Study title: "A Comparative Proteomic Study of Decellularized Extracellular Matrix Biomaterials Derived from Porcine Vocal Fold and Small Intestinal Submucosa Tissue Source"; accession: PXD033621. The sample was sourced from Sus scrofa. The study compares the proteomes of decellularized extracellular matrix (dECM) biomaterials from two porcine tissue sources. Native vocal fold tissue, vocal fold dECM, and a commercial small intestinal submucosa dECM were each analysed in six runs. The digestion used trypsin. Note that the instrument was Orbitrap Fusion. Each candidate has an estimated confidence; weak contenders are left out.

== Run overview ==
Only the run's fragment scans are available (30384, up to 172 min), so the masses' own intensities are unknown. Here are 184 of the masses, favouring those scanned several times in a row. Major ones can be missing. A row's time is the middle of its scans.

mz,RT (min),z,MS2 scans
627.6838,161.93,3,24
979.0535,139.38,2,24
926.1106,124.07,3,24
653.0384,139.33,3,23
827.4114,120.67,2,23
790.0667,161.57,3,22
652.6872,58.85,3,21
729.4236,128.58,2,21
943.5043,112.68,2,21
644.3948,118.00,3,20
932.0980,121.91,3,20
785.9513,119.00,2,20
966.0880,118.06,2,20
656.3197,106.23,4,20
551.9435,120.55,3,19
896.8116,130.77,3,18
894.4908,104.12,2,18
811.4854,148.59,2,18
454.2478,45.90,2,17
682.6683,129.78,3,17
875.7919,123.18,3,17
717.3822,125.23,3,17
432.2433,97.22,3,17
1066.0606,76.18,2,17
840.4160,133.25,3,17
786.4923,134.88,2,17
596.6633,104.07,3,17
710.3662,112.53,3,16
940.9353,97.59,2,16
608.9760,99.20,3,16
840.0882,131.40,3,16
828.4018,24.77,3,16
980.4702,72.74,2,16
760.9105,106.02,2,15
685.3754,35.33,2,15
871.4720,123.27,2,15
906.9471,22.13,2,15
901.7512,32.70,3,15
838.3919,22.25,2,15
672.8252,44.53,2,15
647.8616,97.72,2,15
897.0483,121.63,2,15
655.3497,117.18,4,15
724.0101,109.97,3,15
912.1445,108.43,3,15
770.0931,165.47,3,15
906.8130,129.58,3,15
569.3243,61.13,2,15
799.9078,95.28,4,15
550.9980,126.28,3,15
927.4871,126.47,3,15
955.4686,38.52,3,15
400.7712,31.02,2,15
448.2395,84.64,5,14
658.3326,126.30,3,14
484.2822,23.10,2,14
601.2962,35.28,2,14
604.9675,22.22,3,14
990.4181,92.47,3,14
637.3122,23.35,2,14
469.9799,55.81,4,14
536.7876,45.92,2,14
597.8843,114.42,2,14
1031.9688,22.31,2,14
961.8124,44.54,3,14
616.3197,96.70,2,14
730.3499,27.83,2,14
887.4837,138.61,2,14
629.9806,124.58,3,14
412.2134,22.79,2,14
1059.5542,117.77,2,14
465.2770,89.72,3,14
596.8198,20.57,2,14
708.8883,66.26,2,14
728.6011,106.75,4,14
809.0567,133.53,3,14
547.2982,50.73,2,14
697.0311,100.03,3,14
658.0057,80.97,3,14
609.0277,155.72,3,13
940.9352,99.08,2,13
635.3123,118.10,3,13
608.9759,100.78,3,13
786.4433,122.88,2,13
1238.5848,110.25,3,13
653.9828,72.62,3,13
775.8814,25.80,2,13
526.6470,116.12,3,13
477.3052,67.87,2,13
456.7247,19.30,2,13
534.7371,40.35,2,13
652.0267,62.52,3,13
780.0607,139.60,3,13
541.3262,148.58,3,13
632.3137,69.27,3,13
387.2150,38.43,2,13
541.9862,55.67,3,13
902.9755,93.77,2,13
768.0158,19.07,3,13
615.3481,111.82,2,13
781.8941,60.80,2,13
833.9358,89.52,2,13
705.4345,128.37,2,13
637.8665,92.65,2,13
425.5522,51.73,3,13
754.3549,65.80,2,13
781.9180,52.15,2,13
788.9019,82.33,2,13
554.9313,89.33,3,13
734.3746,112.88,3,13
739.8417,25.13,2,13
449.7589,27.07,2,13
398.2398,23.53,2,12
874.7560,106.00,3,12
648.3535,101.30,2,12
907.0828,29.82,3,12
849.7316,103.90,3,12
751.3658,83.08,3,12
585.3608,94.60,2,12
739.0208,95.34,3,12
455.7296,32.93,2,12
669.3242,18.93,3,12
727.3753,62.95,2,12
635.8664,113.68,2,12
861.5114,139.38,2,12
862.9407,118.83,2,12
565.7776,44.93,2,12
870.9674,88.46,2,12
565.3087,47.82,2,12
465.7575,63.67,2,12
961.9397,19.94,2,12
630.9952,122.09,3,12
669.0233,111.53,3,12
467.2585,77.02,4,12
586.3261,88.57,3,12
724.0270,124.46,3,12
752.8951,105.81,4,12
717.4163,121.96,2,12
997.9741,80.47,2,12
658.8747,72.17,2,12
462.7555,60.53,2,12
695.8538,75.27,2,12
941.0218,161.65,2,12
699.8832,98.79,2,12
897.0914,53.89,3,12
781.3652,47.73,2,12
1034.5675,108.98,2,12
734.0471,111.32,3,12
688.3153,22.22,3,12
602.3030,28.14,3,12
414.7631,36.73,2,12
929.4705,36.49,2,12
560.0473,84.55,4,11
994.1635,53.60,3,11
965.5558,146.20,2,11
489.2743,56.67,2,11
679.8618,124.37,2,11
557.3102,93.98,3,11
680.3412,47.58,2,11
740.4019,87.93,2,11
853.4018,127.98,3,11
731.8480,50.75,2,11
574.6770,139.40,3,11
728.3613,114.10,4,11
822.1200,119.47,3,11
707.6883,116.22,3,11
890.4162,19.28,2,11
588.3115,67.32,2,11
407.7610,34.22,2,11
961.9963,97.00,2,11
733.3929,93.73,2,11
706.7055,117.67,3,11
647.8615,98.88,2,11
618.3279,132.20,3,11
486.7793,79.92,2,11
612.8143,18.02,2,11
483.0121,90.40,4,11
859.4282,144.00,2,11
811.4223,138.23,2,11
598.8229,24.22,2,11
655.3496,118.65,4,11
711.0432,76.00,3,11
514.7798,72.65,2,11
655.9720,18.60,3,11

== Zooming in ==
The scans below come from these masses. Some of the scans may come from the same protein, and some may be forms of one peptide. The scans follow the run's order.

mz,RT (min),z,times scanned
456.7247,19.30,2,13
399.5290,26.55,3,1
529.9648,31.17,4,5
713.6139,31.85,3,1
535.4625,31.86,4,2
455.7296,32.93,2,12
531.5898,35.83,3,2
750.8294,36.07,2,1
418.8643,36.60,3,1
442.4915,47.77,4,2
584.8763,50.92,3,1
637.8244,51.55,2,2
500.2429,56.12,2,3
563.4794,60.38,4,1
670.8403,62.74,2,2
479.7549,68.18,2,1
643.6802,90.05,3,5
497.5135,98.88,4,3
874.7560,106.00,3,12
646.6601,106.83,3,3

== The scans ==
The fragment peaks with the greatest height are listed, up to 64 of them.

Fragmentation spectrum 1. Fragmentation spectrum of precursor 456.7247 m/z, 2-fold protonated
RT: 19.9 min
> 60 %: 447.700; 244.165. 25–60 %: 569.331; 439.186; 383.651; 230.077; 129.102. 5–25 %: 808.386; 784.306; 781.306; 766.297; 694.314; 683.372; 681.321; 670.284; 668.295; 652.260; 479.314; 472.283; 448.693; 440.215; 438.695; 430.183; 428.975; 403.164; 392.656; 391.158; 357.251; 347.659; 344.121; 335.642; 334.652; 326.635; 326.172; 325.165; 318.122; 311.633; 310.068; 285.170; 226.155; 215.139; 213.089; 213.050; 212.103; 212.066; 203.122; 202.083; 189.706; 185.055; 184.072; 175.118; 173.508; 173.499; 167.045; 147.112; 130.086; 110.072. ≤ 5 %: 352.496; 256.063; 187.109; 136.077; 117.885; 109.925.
Possible identities:
* NDNPDIPK - 0.99
Source protein: Albumin (ALB, P08835)
Fragment assignments:
244.165 → y2
569.331 → y5
230.077 → b2
129.102 → y1-18
683.372 → y6
147.112 → y1
440.215 → internal NPDI
357.251 → y3
326.172 → internal PDI
202.083 → a2
130.086 → y1-17
213.050 → b2-17
226.155 → y2-18
652.260 → b6-17
344.121 → b3
285.170 → y5^2
212.066 → b2-18
472.283 → y4

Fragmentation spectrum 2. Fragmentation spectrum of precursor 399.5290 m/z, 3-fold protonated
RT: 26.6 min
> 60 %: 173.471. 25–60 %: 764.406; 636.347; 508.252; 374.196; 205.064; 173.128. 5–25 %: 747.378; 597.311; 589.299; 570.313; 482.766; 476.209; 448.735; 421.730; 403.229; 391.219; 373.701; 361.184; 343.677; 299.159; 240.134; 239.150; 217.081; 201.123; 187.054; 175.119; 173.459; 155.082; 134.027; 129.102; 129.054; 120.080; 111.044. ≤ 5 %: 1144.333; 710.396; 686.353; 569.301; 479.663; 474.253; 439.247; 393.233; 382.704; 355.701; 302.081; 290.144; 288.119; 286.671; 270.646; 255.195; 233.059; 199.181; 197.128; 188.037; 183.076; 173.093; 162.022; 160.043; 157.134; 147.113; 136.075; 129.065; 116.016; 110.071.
Possible identities:
* C[Carboxymethyl]ASIQKFGER - 0.50
* C[Carboxymethyl]ASLQKFGER - 0.50
Source protein: Albumin (ALB, P08835)
Fragment assignments for the first candidate:
508.252 → y4
205.064 → a2
173.128 → internal SI-28
374.196 → y6-17^2
636.347 → y5
764.406 → y6
361.184 → y3
482.766 → y8^2
134.027 → a1
373.701 → y6-18^2
175.119 → y1
747.378 → y6-17
120.080 → imm(F)
201.123 → internal SI
474.253 → y8-17^2
233.059 → b2
382.704 → y6^2
302.081 → b3-18
439.247 → y7^2

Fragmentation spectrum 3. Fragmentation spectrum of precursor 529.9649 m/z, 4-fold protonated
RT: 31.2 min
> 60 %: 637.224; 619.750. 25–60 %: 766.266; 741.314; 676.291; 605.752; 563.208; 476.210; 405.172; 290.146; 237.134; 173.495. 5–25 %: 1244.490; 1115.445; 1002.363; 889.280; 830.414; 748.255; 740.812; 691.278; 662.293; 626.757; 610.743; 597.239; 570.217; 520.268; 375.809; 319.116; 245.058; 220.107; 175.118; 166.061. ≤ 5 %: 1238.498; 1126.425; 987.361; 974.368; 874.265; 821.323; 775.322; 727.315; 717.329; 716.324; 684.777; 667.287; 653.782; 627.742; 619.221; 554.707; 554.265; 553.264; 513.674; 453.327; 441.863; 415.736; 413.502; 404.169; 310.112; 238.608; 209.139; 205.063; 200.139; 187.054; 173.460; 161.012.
Possible identities:
* VHKEC[Carboxymethyl]C[Carboxymethyl]HGDLLEC[Carboxymethyl]ADDR - 0.99
Source protein: Albumin (ALB, P08835)
Fragment assignments:
619.750 → b10^2
637.224 → y5
563.208 → b9^2
676.291 → b11^2
290.146 → y2
405.172 → y3
476.210 → y4
766.266 → y6
237.134 → b2
741.314 → b12^2 13C
740.812 → b12^2
748.255 → y6-18
175.118 → y1
319.116 → y5^2
610.743 → b10-18^2
375.809 → b9^3
209.139 → a2
821.323 → b13^2
310.112 → y5-18^2
238.608 → y4^2
667.287 → b11-18^2
413.502 → b10^3
1238.498 → b10

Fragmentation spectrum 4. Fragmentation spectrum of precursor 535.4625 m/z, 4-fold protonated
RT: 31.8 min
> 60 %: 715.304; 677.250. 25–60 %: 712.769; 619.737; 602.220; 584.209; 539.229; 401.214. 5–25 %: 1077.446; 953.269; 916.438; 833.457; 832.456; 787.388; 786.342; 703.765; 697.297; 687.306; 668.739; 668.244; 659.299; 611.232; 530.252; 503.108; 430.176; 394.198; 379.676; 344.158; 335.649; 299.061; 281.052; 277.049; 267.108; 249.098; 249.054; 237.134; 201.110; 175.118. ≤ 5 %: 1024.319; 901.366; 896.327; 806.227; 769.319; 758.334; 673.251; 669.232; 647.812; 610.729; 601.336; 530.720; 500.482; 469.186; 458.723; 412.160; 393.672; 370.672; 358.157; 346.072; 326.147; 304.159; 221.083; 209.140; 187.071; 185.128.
Possible identities:
* EHYGDLADC[Carboxymethyl]C[Carboxymethyl]EKEEPER - 0.99
Source protein: Albumin (ALB, P08835)
Fragment assignments:
677.250 → y10^2
715.304 → b6
619.737 → y9^2
602.220 → b5
712.769 → y11^2
401.214 → y3
539.229 → y8^2
584.209 → b5-18
659.299 → y5
530.252 → y4
787.388 → y6
267.108 → b2
687.306 → a6
668.739 → y10-17^2
249.098 → b2-18
786.342 → b7
697.297 → b6-18
668.244 → y10-18^2
175.118 → y1
249.054 → internal DC[Carboxymethyl]-28
201.110 → y3^2
611.232 → y9-17^2
430.176 → b3
703.765 → y11-18^2
916.438 → y7
277.049 → internal DC[Carboxymethyl]
1077.446 → y8
394.198 → y6^2
901.366 → b8
393.672 → b7^2
469.186 → b4-18
458.723 → y7^2
187.071 → internal AD
358.157 → b6^2
610.729 → y9-18^2
412.160 → b3-18
530.720 → y8-17^2
769.319 → y12^2
304.159 → y2
185.128 → internal LA

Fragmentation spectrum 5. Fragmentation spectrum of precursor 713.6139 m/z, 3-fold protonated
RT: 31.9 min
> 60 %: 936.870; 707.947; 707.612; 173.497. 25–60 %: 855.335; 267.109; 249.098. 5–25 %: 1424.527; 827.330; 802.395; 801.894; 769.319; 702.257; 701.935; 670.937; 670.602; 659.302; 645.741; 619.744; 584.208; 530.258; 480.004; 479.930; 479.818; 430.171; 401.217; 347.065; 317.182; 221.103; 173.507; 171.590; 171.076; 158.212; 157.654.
Same neutral mass as scan 4, in a different charge state and at about the same time. Recurring here: scan 4's b2, b3, y3, y4, y5, y9^2 and y12^2.
Possible identities:
* EHYGDLADC[Carboxymethyl]C[Carboxymethyl]EKEEPER - 0.99
Source protein: Albumin (ALB, P08835)
Fragment assignments:
707.947 → parent-17^3
936.870 → y15^2
707.612 → parent-18^3
249.098 → b2-18
855.335 → y14^2
267.109 → b2
659.302 → y5
670.937 → y16^3 13C
769.319 → y12^2
401.217 → y3
670.602 → y16^3
530.258 → y4
430.171 → b3
1424.527 → y11
619.744 → y9^2
584.208 → b5-18

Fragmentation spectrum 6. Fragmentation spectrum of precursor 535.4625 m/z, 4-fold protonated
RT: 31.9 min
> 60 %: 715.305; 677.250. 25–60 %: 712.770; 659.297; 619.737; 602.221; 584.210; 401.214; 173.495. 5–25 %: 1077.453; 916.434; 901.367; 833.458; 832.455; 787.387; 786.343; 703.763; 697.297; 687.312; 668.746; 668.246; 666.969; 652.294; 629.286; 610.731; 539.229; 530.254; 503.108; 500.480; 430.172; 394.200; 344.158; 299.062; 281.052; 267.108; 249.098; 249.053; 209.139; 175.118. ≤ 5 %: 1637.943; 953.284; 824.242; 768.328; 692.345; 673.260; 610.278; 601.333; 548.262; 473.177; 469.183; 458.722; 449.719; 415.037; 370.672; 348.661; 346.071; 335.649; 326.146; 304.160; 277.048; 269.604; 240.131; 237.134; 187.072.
Same precursor as scan 4 and at about the same time. Recurring here: scan 4's y6^2, y7, y7^2, y8, y8^2, y9^2, y10^2 and y11^2.
Possible identities:
* EHYGDLADC[Carboxymethyl]C[Carboxymethyl]EKEEPER - 0.99
Source protein: Albumin (ALB, P08835)
Fragment assignments:
677.250 → y10^2
715.305 → b6
619.737 → y9^2
602.221 → b5
401.214 → y3
712.770 → y11^2
584.210 → b5-18
659.297 → y5
539.229 → y8^2
530.254 → y4
787.387 → y6
668.746 → y10-18^2 13C
249.098 → b2-18
267.108 → b2
687.312 → a6
175.118 → y1
668.246 → y10-18^2
916.434 → y7
249.053 → internal DC[Carboxymethyl]-28
786.343 → b7
697.297 → b6-18
394.200 → y6^2
610.731 → y9-18^2
703.763 → y11-18^2
430.172 → b3
1077.453 → y8
901.367 → b8
277.048 → internal DC[Carboxymethyl]
469.183 → b4-18
187.072 → internal AD
449.719 → y7-18^2
768.328 → b7-18
458.722 → y7^2
473.177 → internal HYGD
304.160 → y2

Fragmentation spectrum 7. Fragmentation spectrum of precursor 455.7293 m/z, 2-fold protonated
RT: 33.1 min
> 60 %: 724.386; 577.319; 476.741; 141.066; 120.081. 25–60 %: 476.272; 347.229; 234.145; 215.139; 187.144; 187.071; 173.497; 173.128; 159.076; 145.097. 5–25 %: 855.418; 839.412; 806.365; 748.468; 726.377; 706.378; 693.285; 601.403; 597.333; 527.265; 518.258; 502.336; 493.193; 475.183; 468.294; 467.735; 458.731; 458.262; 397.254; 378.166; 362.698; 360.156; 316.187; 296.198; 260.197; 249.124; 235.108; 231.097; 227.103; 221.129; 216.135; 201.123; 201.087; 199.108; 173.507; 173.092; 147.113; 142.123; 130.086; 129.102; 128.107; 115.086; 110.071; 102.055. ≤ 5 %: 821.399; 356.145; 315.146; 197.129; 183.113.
Possible identities:
* ADFTEISK - 0.99
Source protein: Albumin (ALB, P08835)
Fragment assignments:
120.081 → imm(F)
724.386 → y6
577.319 → y5
234.145 → y2
187.071 → b2
159.076 → a2
476.272 → y4
347.229 → y3
839.412 → y7
147.113 → y1
129.102 → y1-18
378.166 → internal FTE
360.156 → internal FTE-18
130.086 → y1-17
102.055 → imm(E)
458.262 → y4-18
216.135 → y2-18
362.698 → y6^2
706.378 → y6-18
493.193 → internal DFTE
821.399 → y7-18
Apparently also in the isolation window: VTLTPEEEAHLK (3+), giving b2 201.123, y2 260.197, y3 397.254, y4 468.294, y5 597.333, y6 726.377, y7 855.418

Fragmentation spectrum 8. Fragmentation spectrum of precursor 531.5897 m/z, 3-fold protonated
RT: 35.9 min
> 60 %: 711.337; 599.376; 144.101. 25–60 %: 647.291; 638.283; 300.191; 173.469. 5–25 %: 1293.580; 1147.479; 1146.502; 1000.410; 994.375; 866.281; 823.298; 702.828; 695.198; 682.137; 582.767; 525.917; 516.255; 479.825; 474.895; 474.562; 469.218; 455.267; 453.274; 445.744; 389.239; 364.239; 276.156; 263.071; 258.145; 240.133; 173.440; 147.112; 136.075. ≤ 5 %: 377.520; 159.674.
Possible identities:
* LK[Carboxymethyl]EC[Carboxymethyl]C[Carboxymethyl]DKPLLEK - 0.55
Source protein: Albumin (ALB, P08835), if the peptide is right
Fragment assignments:
599.376 → y5
647.291 → y10^2
638.283 → y10-18^2
300.191 → b2
147.112 → y1
582.767 → y9^2
866.281 → b6
258.145 → y2-18
276.156 → y2
525.917 → parent-17^3
389.239 → y3
364.239 → y6^2
453.274 → internal PLLE
1146.502 → y9-18
994.375 → b7
1293.580 → y10

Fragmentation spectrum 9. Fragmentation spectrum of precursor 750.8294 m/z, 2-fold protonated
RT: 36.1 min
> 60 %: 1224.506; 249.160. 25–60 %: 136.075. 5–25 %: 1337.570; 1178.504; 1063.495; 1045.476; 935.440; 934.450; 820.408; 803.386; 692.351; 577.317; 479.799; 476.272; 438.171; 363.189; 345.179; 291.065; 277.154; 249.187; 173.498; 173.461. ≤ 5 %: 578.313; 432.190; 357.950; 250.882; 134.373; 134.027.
Possible identities:
* YIC[Carboxymethyl]ENQDTIS[Formyl]TK - 0.70
* YIC[Carboxymethyl]ENQDTIST[Formyl]K - 0.20
Source protein: Albumin (ALB, P08835)
Fragment assignments for the first candidate:
249.160 → a2
1224.506 → y10
136.075 → imm(Y)
934.450 → y8
277.154 → b2
1063.495 → y9
577.317 → y5
692.351 → y6
820.408 → y7
438.171 → b3
363.189 → y3
345.179 → y3-18
803.386 → y7-17
291.065 → internal C[Carboxymethyl]E
476.272 → y4
1045.476 → y9-18

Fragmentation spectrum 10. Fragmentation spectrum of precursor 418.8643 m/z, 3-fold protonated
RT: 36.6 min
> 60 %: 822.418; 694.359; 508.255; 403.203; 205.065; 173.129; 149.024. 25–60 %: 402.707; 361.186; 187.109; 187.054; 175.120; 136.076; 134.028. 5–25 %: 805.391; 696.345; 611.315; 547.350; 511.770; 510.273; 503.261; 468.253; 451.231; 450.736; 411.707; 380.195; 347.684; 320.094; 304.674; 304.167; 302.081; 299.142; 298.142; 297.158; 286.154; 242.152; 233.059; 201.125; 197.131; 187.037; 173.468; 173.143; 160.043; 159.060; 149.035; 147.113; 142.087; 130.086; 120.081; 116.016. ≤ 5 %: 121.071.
Possible identities:
* C[Carboxymethyl]ASIQK[Carboxymethyl]FGER - 0.50
* C[Carboxymethyl]ASLQK[Carboxymethyl]FGER - 0.25
Source protein: Albumin (ALB, P08835), if the peptide is right
Fragment assignments for the first candidate:
508.255 → y4
205.065 → a2
173.129 → internal SI-28
403.203 → y6-17^2
694.359 → y5
822.418 → y6
402.707 → y6-18^2
361.186 → y3
134.028 → a1
175.120 → y1
805.391 → y6-17
201.125 → internal SI
120.081 → imm(F)
347.684 → y5^2
511.770 → y8^2
302.081 → b3-18
233.059 → b2
411.707 → y6^2
468.253 → y7^2
304.167 → y2
503.261 → y8-17^2
320.094 → b3
242.152 → internal IQ
286.154 → y2-18

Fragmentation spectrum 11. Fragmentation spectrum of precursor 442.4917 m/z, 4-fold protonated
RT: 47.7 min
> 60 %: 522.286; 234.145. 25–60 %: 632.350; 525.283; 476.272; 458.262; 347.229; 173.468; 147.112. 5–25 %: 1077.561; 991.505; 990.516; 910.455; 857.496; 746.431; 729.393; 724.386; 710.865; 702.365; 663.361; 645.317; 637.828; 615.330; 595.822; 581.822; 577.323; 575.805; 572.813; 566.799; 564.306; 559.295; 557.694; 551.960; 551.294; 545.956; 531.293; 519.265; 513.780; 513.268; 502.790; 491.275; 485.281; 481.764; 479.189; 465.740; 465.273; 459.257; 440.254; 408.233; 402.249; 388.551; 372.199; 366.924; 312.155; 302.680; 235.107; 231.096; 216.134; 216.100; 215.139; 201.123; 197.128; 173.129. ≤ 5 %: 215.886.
Relative to scan 7, the neutral mass is about 856.49 Da heavier. The peaks in common include that scan's y1, y2, y3, y4, y5 and y6.
Possible identities:
* LSQRFPKADFTEISK - 0.99
Source protein: Albumin (ALB, P08835)
Fragment assignments:
234.145 → y2
522.286 → b9^2
476.272 → y4
347.229 → y3
458.262 → y4-18
147.112 → y1
632.350 → b5
595.822 → b10^2
551.960 → y14^3
577.323 → y5
485.281 → b4
216.134 → y2-18
201.123 → b2
519.265 → internal SQRF
559.295 → y10-18^2
173.129 → a2
857.496 → b7
910.455 → y8
231.096 → internal TE
615.330 → b5-17
637.828 → b11-17^2
372.199 → internal SQR
312.155 → b3-17
710.865 → b12^2
724.386 → y6
216.100 → internal SQ

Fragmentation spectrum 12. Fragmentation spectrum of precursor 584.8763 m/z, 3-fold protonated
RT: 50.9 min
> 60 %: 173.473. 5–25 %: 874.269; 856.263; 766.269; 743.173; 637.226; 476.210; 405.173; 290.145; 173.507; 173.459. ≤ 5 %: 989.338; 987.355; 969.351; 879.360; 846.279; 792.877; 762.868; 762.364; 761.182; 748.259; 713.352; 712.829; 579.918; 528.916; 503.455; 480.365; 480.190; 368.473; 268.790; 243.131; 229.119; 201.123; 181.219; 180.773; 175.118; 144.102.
Relative to scan 3, the neutral mass is about 364.22 Da lighter. Recurring here: that scan's y1, y2, y3, y4, y5 and y6. Moved by the same mass: scan 3's b10 to 874.269 (b7 here).
Possible identities:
* EC[Carboxymethyl]C[Carboxymethyl]HGDLLEC[Carboxymethyl]ADDR - 0.99
Source protein: Albumin (ALB, P08835)
Fragment assignments:
637.226 → y5
766.269 → y6
874.269 → b7
290.145 → y2
856.263 → b7-18
743.173 → b6-18
476.210 → y4
405.173 → y3
761.182 → b6
987.355 → b8
175.118 → y1
748.259 → y6-18
969.351 → b8-18
846.279 → a7
879.360 → y7

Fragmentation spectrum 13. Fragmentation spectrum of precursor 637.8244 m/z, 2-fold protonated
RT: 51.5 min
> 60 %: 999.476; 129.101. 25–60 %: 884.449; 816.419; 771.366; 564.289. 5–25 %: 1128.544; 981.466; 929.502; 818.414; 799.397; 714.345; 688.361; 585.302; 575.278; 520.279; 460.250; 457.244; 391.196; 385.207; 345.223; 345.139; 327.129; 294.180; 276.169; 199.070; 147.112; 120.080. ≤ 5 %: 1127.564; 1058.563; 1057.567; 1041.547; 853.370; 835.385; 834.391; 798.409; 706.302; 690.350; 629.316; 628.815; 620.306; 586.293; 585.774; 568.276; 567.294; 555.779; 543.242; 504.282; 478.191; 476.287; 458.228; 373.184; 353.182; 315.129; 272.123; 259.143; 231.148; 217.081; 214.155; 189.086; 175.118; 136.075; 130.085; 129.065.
Possible identities:
* FKDLGEQYFK - 0.99
Source protein: Albumin (ALB, P08835)
Fragment assignments:
999.476 → y8
129.101 → y1-18
771.366 → y6
564.289 → y9^2
884.449 → y7
276.169 → b2
391.196 → b3
120.080 → imm(F)
294.180 → y2
981.466 → b8
457.244 → y3
147.112 → y1
585.302 → y4
1128.544 → b9
714.345 → y5
504.282 → b4
555.779 → y9-17^2
629.316 → parent-17^2
130.085 → y1-17
628.815 → parent-18^2
259.143 → b2-17
690.350 → b6
568.276 → y4-17
476.287 → a4
136.075 → imm(Y)
315.129 → internal GEQ
1127.564 → y9
478.191 → internal GEQY
373.184 → b3-18
567.294 → y4-18

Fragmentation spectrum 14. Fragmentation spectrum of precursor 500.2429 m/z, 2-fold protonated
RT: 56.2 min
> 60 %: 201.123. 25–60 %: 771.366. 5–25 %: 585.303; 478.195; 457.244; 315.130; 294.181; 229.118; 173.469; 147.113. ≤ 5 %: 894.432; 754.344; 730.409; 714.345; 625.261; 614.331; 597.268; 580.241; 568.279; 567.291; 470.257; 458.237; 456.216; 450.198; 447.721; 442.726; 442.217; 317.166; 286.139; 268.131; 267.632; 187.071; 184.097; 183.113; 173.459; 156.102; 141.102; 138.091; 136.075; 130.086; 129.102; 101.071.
Against scan 13, the neutral mass is about 275.16 Da lighter. The peaks in common include scan 13's y1, y2, y3, y4, y5 and y6. Moved by the same mass: that scan's b4 to 229.118 (b2 here).
Possible identities:
* DLGEQYFK - 0.99
Source protein: Albumin (ALB, P08835)
Fragment assignments:
201.123 → a2
771.366 → y6
229.118 → b2
294.181 → y2
315.130 → internal GEQ
457.244 → y3
585.303 → y4
478.195 → internal GEQY
147.113 → y1
714.345 → y5
568.279 → y4-17
136.075 → imm(Y)
129.102 → y1-18
130.086 → y1-17
567.291 → y4-18
187.071 → internal GE
286.139 → b3
101.071 → imm(Q)
268.131 → b3-18
442.726 → y7^2
754.344 → y6-17

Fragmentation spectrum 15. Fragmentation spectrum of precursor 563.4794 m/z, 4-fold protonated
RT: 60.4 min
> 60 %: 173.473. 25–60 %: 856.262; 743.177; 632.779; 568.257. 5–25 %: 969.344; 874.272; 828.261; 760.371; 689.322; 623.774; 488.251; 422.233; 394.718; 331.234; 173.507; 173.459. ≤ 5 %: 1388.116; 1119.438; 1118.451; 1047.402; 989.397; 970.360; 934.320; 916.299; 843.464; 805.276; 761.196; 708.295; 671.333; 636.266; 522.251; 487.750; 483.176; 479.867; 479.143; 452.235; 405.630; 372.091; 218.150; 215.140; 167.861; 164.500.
Possible identities:
* EC[Carboxymethyl]C[Carboxymethyl]HGDLLEC[Carboxymethyl]ADDRADLAK - 0.99
Source protein: Albumin (ALB, P08835)
Fragment assignments:
632.779 → y11^2
856.262 → b7-18
743.177 → b6-18
568.257 → y10^2
623.774 → y11-18^2
874.272 → b7
331.234 → y3
394.718 → y7^2
969.344 → b8-18
689.322 → y12^2
488.251 → y9^2 13C
487.750 → y9^2
761.196 → b6
218.150 → y2
452.235 → y8^2
372.091 → b6-18^2

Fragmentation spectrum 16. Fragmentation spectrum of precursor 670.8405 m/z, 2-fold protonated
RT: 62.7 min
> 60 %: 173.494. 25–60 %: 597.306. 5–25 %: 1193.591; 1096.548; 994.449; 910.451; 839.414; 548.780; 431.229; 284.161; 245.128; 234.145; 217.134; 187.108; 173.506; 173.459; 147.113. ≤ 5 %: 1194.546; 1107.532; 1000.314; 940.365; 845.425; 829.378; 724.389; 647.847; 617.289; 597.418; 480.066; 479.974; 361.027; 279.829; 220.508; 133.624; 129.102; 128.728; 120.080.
Against scan 11, the neutral mass is about 426.27 Da lighter. Recurring here: scan 11's y1, y2, y6 and y8. Moved by the same mass: that scan's b7 to 431.229 (b3 here).
Possible identities:
* FPK[Carboxymethyl]ADFTEISK - 0.75
Source protein: Albumin (ALB, P08835), if the peptide is right
Fragment assignments:
597.306 → y10^2
910.451 → y8
548.780 → y9^2
1096.548 → y9
234.145 → y2
284.161 → internal PK[Carboxymethyl]
217.134 → a2
839.414 → y7
431.229 → b3
245.128 → b2
147.113 → y1
994.449 → b8
1193.591 → y10
129.102 → y1-18
120.080 → imm(F)
1107.532 → b9
724.389 → y6
617.289 → b5

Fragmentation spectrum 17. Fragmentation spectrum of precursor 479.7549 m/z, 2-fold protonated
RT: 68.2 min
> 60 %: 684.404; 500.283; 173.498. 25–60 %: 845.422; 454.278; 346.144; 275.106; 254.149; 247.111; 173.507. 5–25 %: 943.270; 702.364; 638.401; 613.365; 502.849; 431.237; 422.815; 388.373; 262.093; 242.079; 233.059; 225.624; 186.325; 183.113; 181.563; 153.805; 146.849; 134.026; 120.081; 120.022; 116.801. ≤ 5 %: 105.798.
Possible identities:
* LC[Carboxymethyl]AIPS[Formyl]LR - 0.85
Source protein: Albumin (ALB, P08835)
Fragment assignments:
500.283 → y4
684.404 → y6
247.111 → a2
346.144 → b3
275.106 → b2
845.422 → y7
613.365 → y5
233.059 → internal C[Carboxymethyl]A

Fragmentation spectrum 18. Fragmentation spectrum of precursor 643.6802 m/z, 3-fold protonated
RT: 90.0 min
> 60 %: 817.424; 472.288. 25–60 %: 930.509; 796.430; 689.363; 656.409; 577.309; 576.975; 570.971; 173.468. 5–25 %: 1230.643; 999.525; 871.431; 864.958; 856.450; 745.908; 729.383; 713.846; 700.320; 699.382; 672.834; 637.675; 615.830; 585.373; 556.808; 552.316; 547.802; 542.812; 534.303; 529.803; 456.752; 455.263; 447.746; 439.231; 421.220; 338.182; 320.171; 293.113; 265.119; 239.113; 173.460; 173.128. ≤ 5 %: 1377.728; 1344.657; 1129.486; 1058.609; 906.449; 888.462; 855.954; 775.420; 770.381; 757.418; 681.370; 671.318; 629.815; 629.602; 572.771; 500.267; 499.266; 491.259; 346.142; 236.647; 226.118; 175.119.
Possible identities:
* SIHTLFGDKLC[Carboxymethyl]AIPSLR - 0.99
Source protein: Albumin (ALB, P08835)
Fragment assignments:
472.288 → y4
817.424 → y7
796.430 → y14^2
577.309 → y15^3 13C
656.409 → y6
576.975 → y15^3
930.509 → y8
689.363 → y12^2
338.182 → b3
745.908 → y13^2
173.128 → a2
585.373 → y5
864.958 → y15^2
871.431 → b8
439.231 → b4
637.675 → parent-18^3
699.382 → b6
534.303 → b5-18
556.808 → b10^2
672.834 → b12^2
320.171 → b3-18
552.316 → b5
615.830 → y11^2
239.113 → internal HT
999.525 → b9
529.803 → y9^2
856.450 → y15-17^2
547.802 → b10-18^2
1230.643 → y11
455.263 → y4-17
421.220 → b4-18
456.752 → y8-18^2
729.383 → b13^2
175.119 → y1
855.954 → y15-18^2
1344.657 → b12
346.142 → internal LC[Carboxymethyl]A
1377.728 → y12
491.259 → b9-18^2
1058.609 → y9
500.267 → b9^2
681.370 → b6-18
499.266 → internal HTLF
236.647 → y4^2

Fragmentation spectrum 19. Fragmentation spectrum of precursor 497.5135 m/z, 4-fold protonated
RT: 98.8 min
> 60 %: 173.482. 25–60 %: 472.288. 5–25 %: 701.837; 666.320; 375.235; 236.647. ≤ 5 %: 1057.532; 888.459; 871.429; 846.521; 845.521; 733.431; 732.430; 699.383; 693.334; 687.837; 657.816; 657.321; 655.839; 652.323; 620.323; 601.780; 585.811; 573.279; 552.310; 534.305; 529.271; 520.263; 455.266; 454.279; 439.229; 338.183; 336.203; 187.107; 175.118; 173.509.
Against scan 18, the neutral mass is about 58.01 Da heavier. Recurring here: that scan's b3, b4, b5, b6, b8, y1, y4 and y4^2. Moved by the same mass, divided by the ion's charge: scan 18's b9 to 1057.532, b9^2 to 529.271, b10^2 to 585.811, b12^2 to 701.837.
Possible identities:
* SIHTLFGDK[Carboxymethyl]LC[Carboxymethyl]AIPSLR - 0.75
Source protein: Albumin (ALB, P08835), if the peptide is right
Fragment assignments:
472.288 → y4
236.647 → y4^2
666.320 → b11^2
375.235 → y3
701.837 → b12^2
585.811 → b10^2
871.429 → b8
529.271 → b9^2
1057.532 → b9
552.310 → b5
175.118 → y1
338.183 → b3
439.229 → b4
454.279 → y4-18
699.383 → b6
534.305 → b5-18
455.266 → y4-17
520.263 → b9-18^2

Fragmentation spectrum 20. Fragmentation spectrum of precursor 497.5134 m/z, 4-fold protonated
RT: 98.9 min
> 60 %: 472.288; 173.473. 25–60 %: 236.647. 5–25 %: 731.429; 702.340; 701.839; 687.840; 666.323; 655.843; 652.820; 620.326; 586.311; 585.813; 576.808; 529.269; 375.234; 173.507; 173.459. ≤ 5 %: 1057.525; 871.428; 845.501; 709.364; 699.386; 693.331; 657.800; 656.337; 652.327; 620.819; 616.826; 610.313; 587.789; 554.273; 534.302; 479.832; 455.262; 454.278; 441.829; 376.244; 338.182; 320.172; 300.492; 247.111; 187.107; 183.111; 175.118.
Relative to scan 18, the neutral mass is about 58.01 Da heavier. The peaks in common include scan 18's b3, b6, b8, y1, y4 and y4^2. Moved by the same mass, divided by the ion's charge: that scan's b9 to 1057.525, b9^2 to 529.269, b10^2 to 585.813, b12^2 to 701.839.
Possible identities:
* SIHTLFGDK[Carboxymethyl]LC[Carboxymethyl]AIPSLR - 0.75
Source protein: Albumin (ALB, P08835), if the peptide is right
Fragment assignments:
472.288 → y4
236.647 → y4^2
666.323 → b11^2
702.340 → b12^2 13C
701.839 → b12^2
375.234 → y3
586.311 → b10^2 13C
529.269 → b9^2
585.813 → b10^2
576.808 → b10-18^2
534.302 → b5-18
693.331 → b12-17^2
1057.525 → b9
175.118 → y1
871.428 → b8
699.386 → b6
454.278 → y4-18
455.262 → y4-17
338.182 → b3
320.172 → b3-18
657.800 → b11-17^2
709.364 → y12-18^2
183.111 → b2-18

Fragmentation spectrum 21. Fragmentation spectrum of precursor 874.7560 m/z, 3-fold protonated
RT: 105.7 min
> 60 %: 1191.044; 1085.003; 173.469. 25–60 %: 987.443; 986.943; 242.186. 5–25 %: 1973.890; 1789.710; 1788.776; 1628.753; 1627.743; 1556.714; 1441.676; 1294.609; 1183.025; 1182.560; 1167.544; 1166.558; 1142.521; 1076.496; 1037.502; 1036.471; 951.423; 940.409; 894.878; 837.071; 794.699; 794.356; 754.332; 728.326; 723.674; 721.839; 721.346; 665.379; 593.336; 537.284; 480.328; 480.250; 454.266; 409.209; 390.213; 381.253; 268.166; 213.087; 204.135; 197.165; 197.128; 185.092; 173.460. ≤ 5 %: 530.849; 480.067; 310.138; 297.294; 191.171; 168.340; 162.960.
Possible identities:
* LKPDPVALC[Carboxymethyl]ADFQEDEQKFWGK - 0.99
Source protein: Albumin (ALB, P08835)
Fragment assignments:
1191.044 → y20^2
1085.003 → y18^2
987.443 → y16^2 13C
986.943 → y16^2
242.186 → b2
951.423 → y15^2
390.213 → y3
1441.676 → y11
213.087 → internal PD
480.250 → internal PDPVA
894.878 → y14^2
1037.502 → y8
1166.558 → y9
268.166 → internal PVA
537.284 → y4
1628.753 → y13 13C
204.135 → y2
1036.471 → y17^2
1294.609 → y10
454.266 → b4
1142.521 → y19^2
185.092 → internal PD-28
409.209 → internal PDPV
721.346 → y11^2
1076.496 → y18-17^2
1556.714 → y12
1627.743 → y13
1788.776 → y14
381.253 → internal PVAL
665.379 → y5
197.128 → internal PV
310.138 → internal PDP

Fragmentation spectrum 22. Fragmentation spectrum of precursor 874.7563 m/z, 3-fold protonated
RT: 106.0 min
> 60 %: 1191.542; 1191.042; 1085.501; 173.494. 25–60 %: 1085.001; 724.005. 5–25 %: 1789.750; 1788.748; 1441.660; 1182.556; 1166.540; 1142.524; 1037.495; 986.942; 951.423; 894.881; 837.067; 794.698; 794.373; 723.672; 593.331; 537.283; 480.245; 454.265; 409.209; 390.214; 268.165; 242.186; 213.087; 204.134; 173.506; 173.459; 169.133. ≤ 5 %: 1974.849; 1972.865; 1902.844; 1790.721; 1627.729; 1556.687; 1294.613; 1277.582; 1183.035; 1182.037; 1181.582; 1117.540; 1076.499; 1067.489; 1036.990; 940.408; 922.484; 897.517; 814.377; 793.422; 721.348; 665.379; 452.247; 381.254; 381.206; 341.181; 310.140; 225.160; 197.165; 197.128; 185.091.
Same precursor as scan 21 and at about the same time. Recurring here: that scan's y13, y14, y14^2, y15^2, y16^2, y18^2, y19^2 and y20^2.
Possible identities:
* LKPDPVALC[Carboxymethyl]ADFQEDEQKFWGK - 0.99
Source protein: Albumin (ALB, P08835)
Fragment assignments:
1191.542 → y20^2 13C
1085.501 → y18^2 13C
1191.042 → y20^2
1085.001 → y18^2
986.942 → y16^2
242.186 → b2
390.214 → y3
951.423 → y15^2
204.134 → y2
593.331 → internal PDPVAL
1789.750 → y14 13C
1166.540 → y9
1788.748 → y14
894.881 → y14^2
1142.524 → y19^2
537.283 → y4
480.245 → internal PDPVA
1037.495 → y8
268.165 → internal PVA
1441.660 → y11
409.209 → internal PDPV
454.265 → b4
837.067 → y21^3
665.379 → y5
1627.729 → y13
922.484 → y7
721.348 → y11^2
1294.613 → y10
1277.582 → y10-17
1181.582 → b11
1972.865 → y16
1076.499 → y18-17^2
1556.687 → y12
1182.037 → y20-18^2
341.181 → internal KPD
814.377 → y13^2
310.140 → internal PDP
225.160 → b2-17
793.422 → y6

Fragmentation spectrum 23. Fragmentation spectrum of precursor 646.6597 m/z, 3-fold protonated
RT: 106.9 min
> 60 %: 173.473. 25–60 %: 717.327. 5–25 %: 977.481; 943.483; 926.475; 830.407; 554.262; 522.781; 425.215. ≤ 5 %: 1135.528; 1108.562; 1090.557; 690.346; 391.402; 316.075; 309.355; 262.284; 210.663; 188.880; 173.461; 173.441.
Possible identities:
* EAKDVFLGTFLYEYSR - 0.90
Source protein: a variant or close relative of Albumin (ALB, P08835)
Fragment assignments:
717.327 → y5
830.407 → y6
554.262 → y4
977.481 → y7
943.483 → b9-18
425.215 → y3
1108.562 → b10
1090.557 → b10-18
690.346 → b6
1135.528 → y9

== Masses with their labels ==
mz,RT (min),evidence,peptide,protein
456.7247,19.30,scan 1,NDNPDIPK,ALB
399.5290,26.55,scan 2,C[Carboxymethyl]ASIQKFGER (I or L uncertain),ALB
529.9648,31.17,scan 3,VHKEC[Carboxymethyl]C[Carboxymethyl]HGDLLEC[Carboxymethyl]ADDR,ALB
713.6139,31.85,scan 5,EHYGDLADC[Carboxymethyl]C[Carboxymethyl]EKEEPER,ALB
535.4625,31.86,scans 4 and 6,EHYGDLADC[Carboxymethyl]C[Carboxymethyl]EKEEPER,ALB
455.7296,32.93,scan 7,ADFTEISK,ALB
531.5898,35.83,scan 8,LK[Carboxymethyl]EC[Carboxymethyl]C[Carboxymethyl]DKPLLEK (uncertain),"ALB, if the peptide is right"
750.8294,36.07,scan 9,YIC[Carboxymethyl]ENQDTIS[Formyl]TK (site uncertain),ALB
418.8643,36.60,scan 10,C[Carboxymethyl]ASIQK[Carboxymethyl]FGER (only a guess),"ALB, if the peptide is right"
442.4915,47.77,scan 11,LSQRFPKADFTEISK,ALB
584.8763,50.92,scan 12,EC[Carboxymethyl]C[Carboxymethyl]HGDLLEC[Carboxymethyl]ADDR,ALB
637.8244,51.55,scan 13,FKDLGEQYFK,ALB
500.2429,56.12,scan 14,DLGEQYFK,ALB
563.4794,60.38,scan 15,EC[Carboxymethyl]C[Carboxymethyl]HGDLLEC[Carboxymethyl]ADDRADLAK,ALB
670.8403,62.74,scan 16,FPK[Carboxymethyl]ADFTEISK (uncertain),"ALB, if the peptide is right"
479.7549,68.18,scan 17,LC[Carboxymethyl]AIPS[Formyl]LR,ALB
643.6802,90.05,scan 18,SIHTLFGDKLC[Carboxymethyl]AIPSLR,ALB
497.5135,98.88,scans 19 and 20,SIHTLFGDK[Carboxymethyl]LC[Carboxymethyl]AIPSLR (uncertain),"ALB, if the peptide is right"
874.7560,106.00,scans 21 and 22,LKPDPVALC[Carboxymethyl]ADFQEDEQKFWGK,ALB
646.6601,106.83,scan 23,EAKDVFLGTFLYEYSR,a variant or close relative of ALB

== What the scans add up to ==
- Scans 1, 2, 3, 4, 5, 6, 7, 9, 11, 12, 13, 14, 15, 17, 18, 21, 22 and 23: 15 peptides of Albumin (ALB, P08835) or of its close relatives. Scans 8, 10, 16, 19 and 20 may belong here too.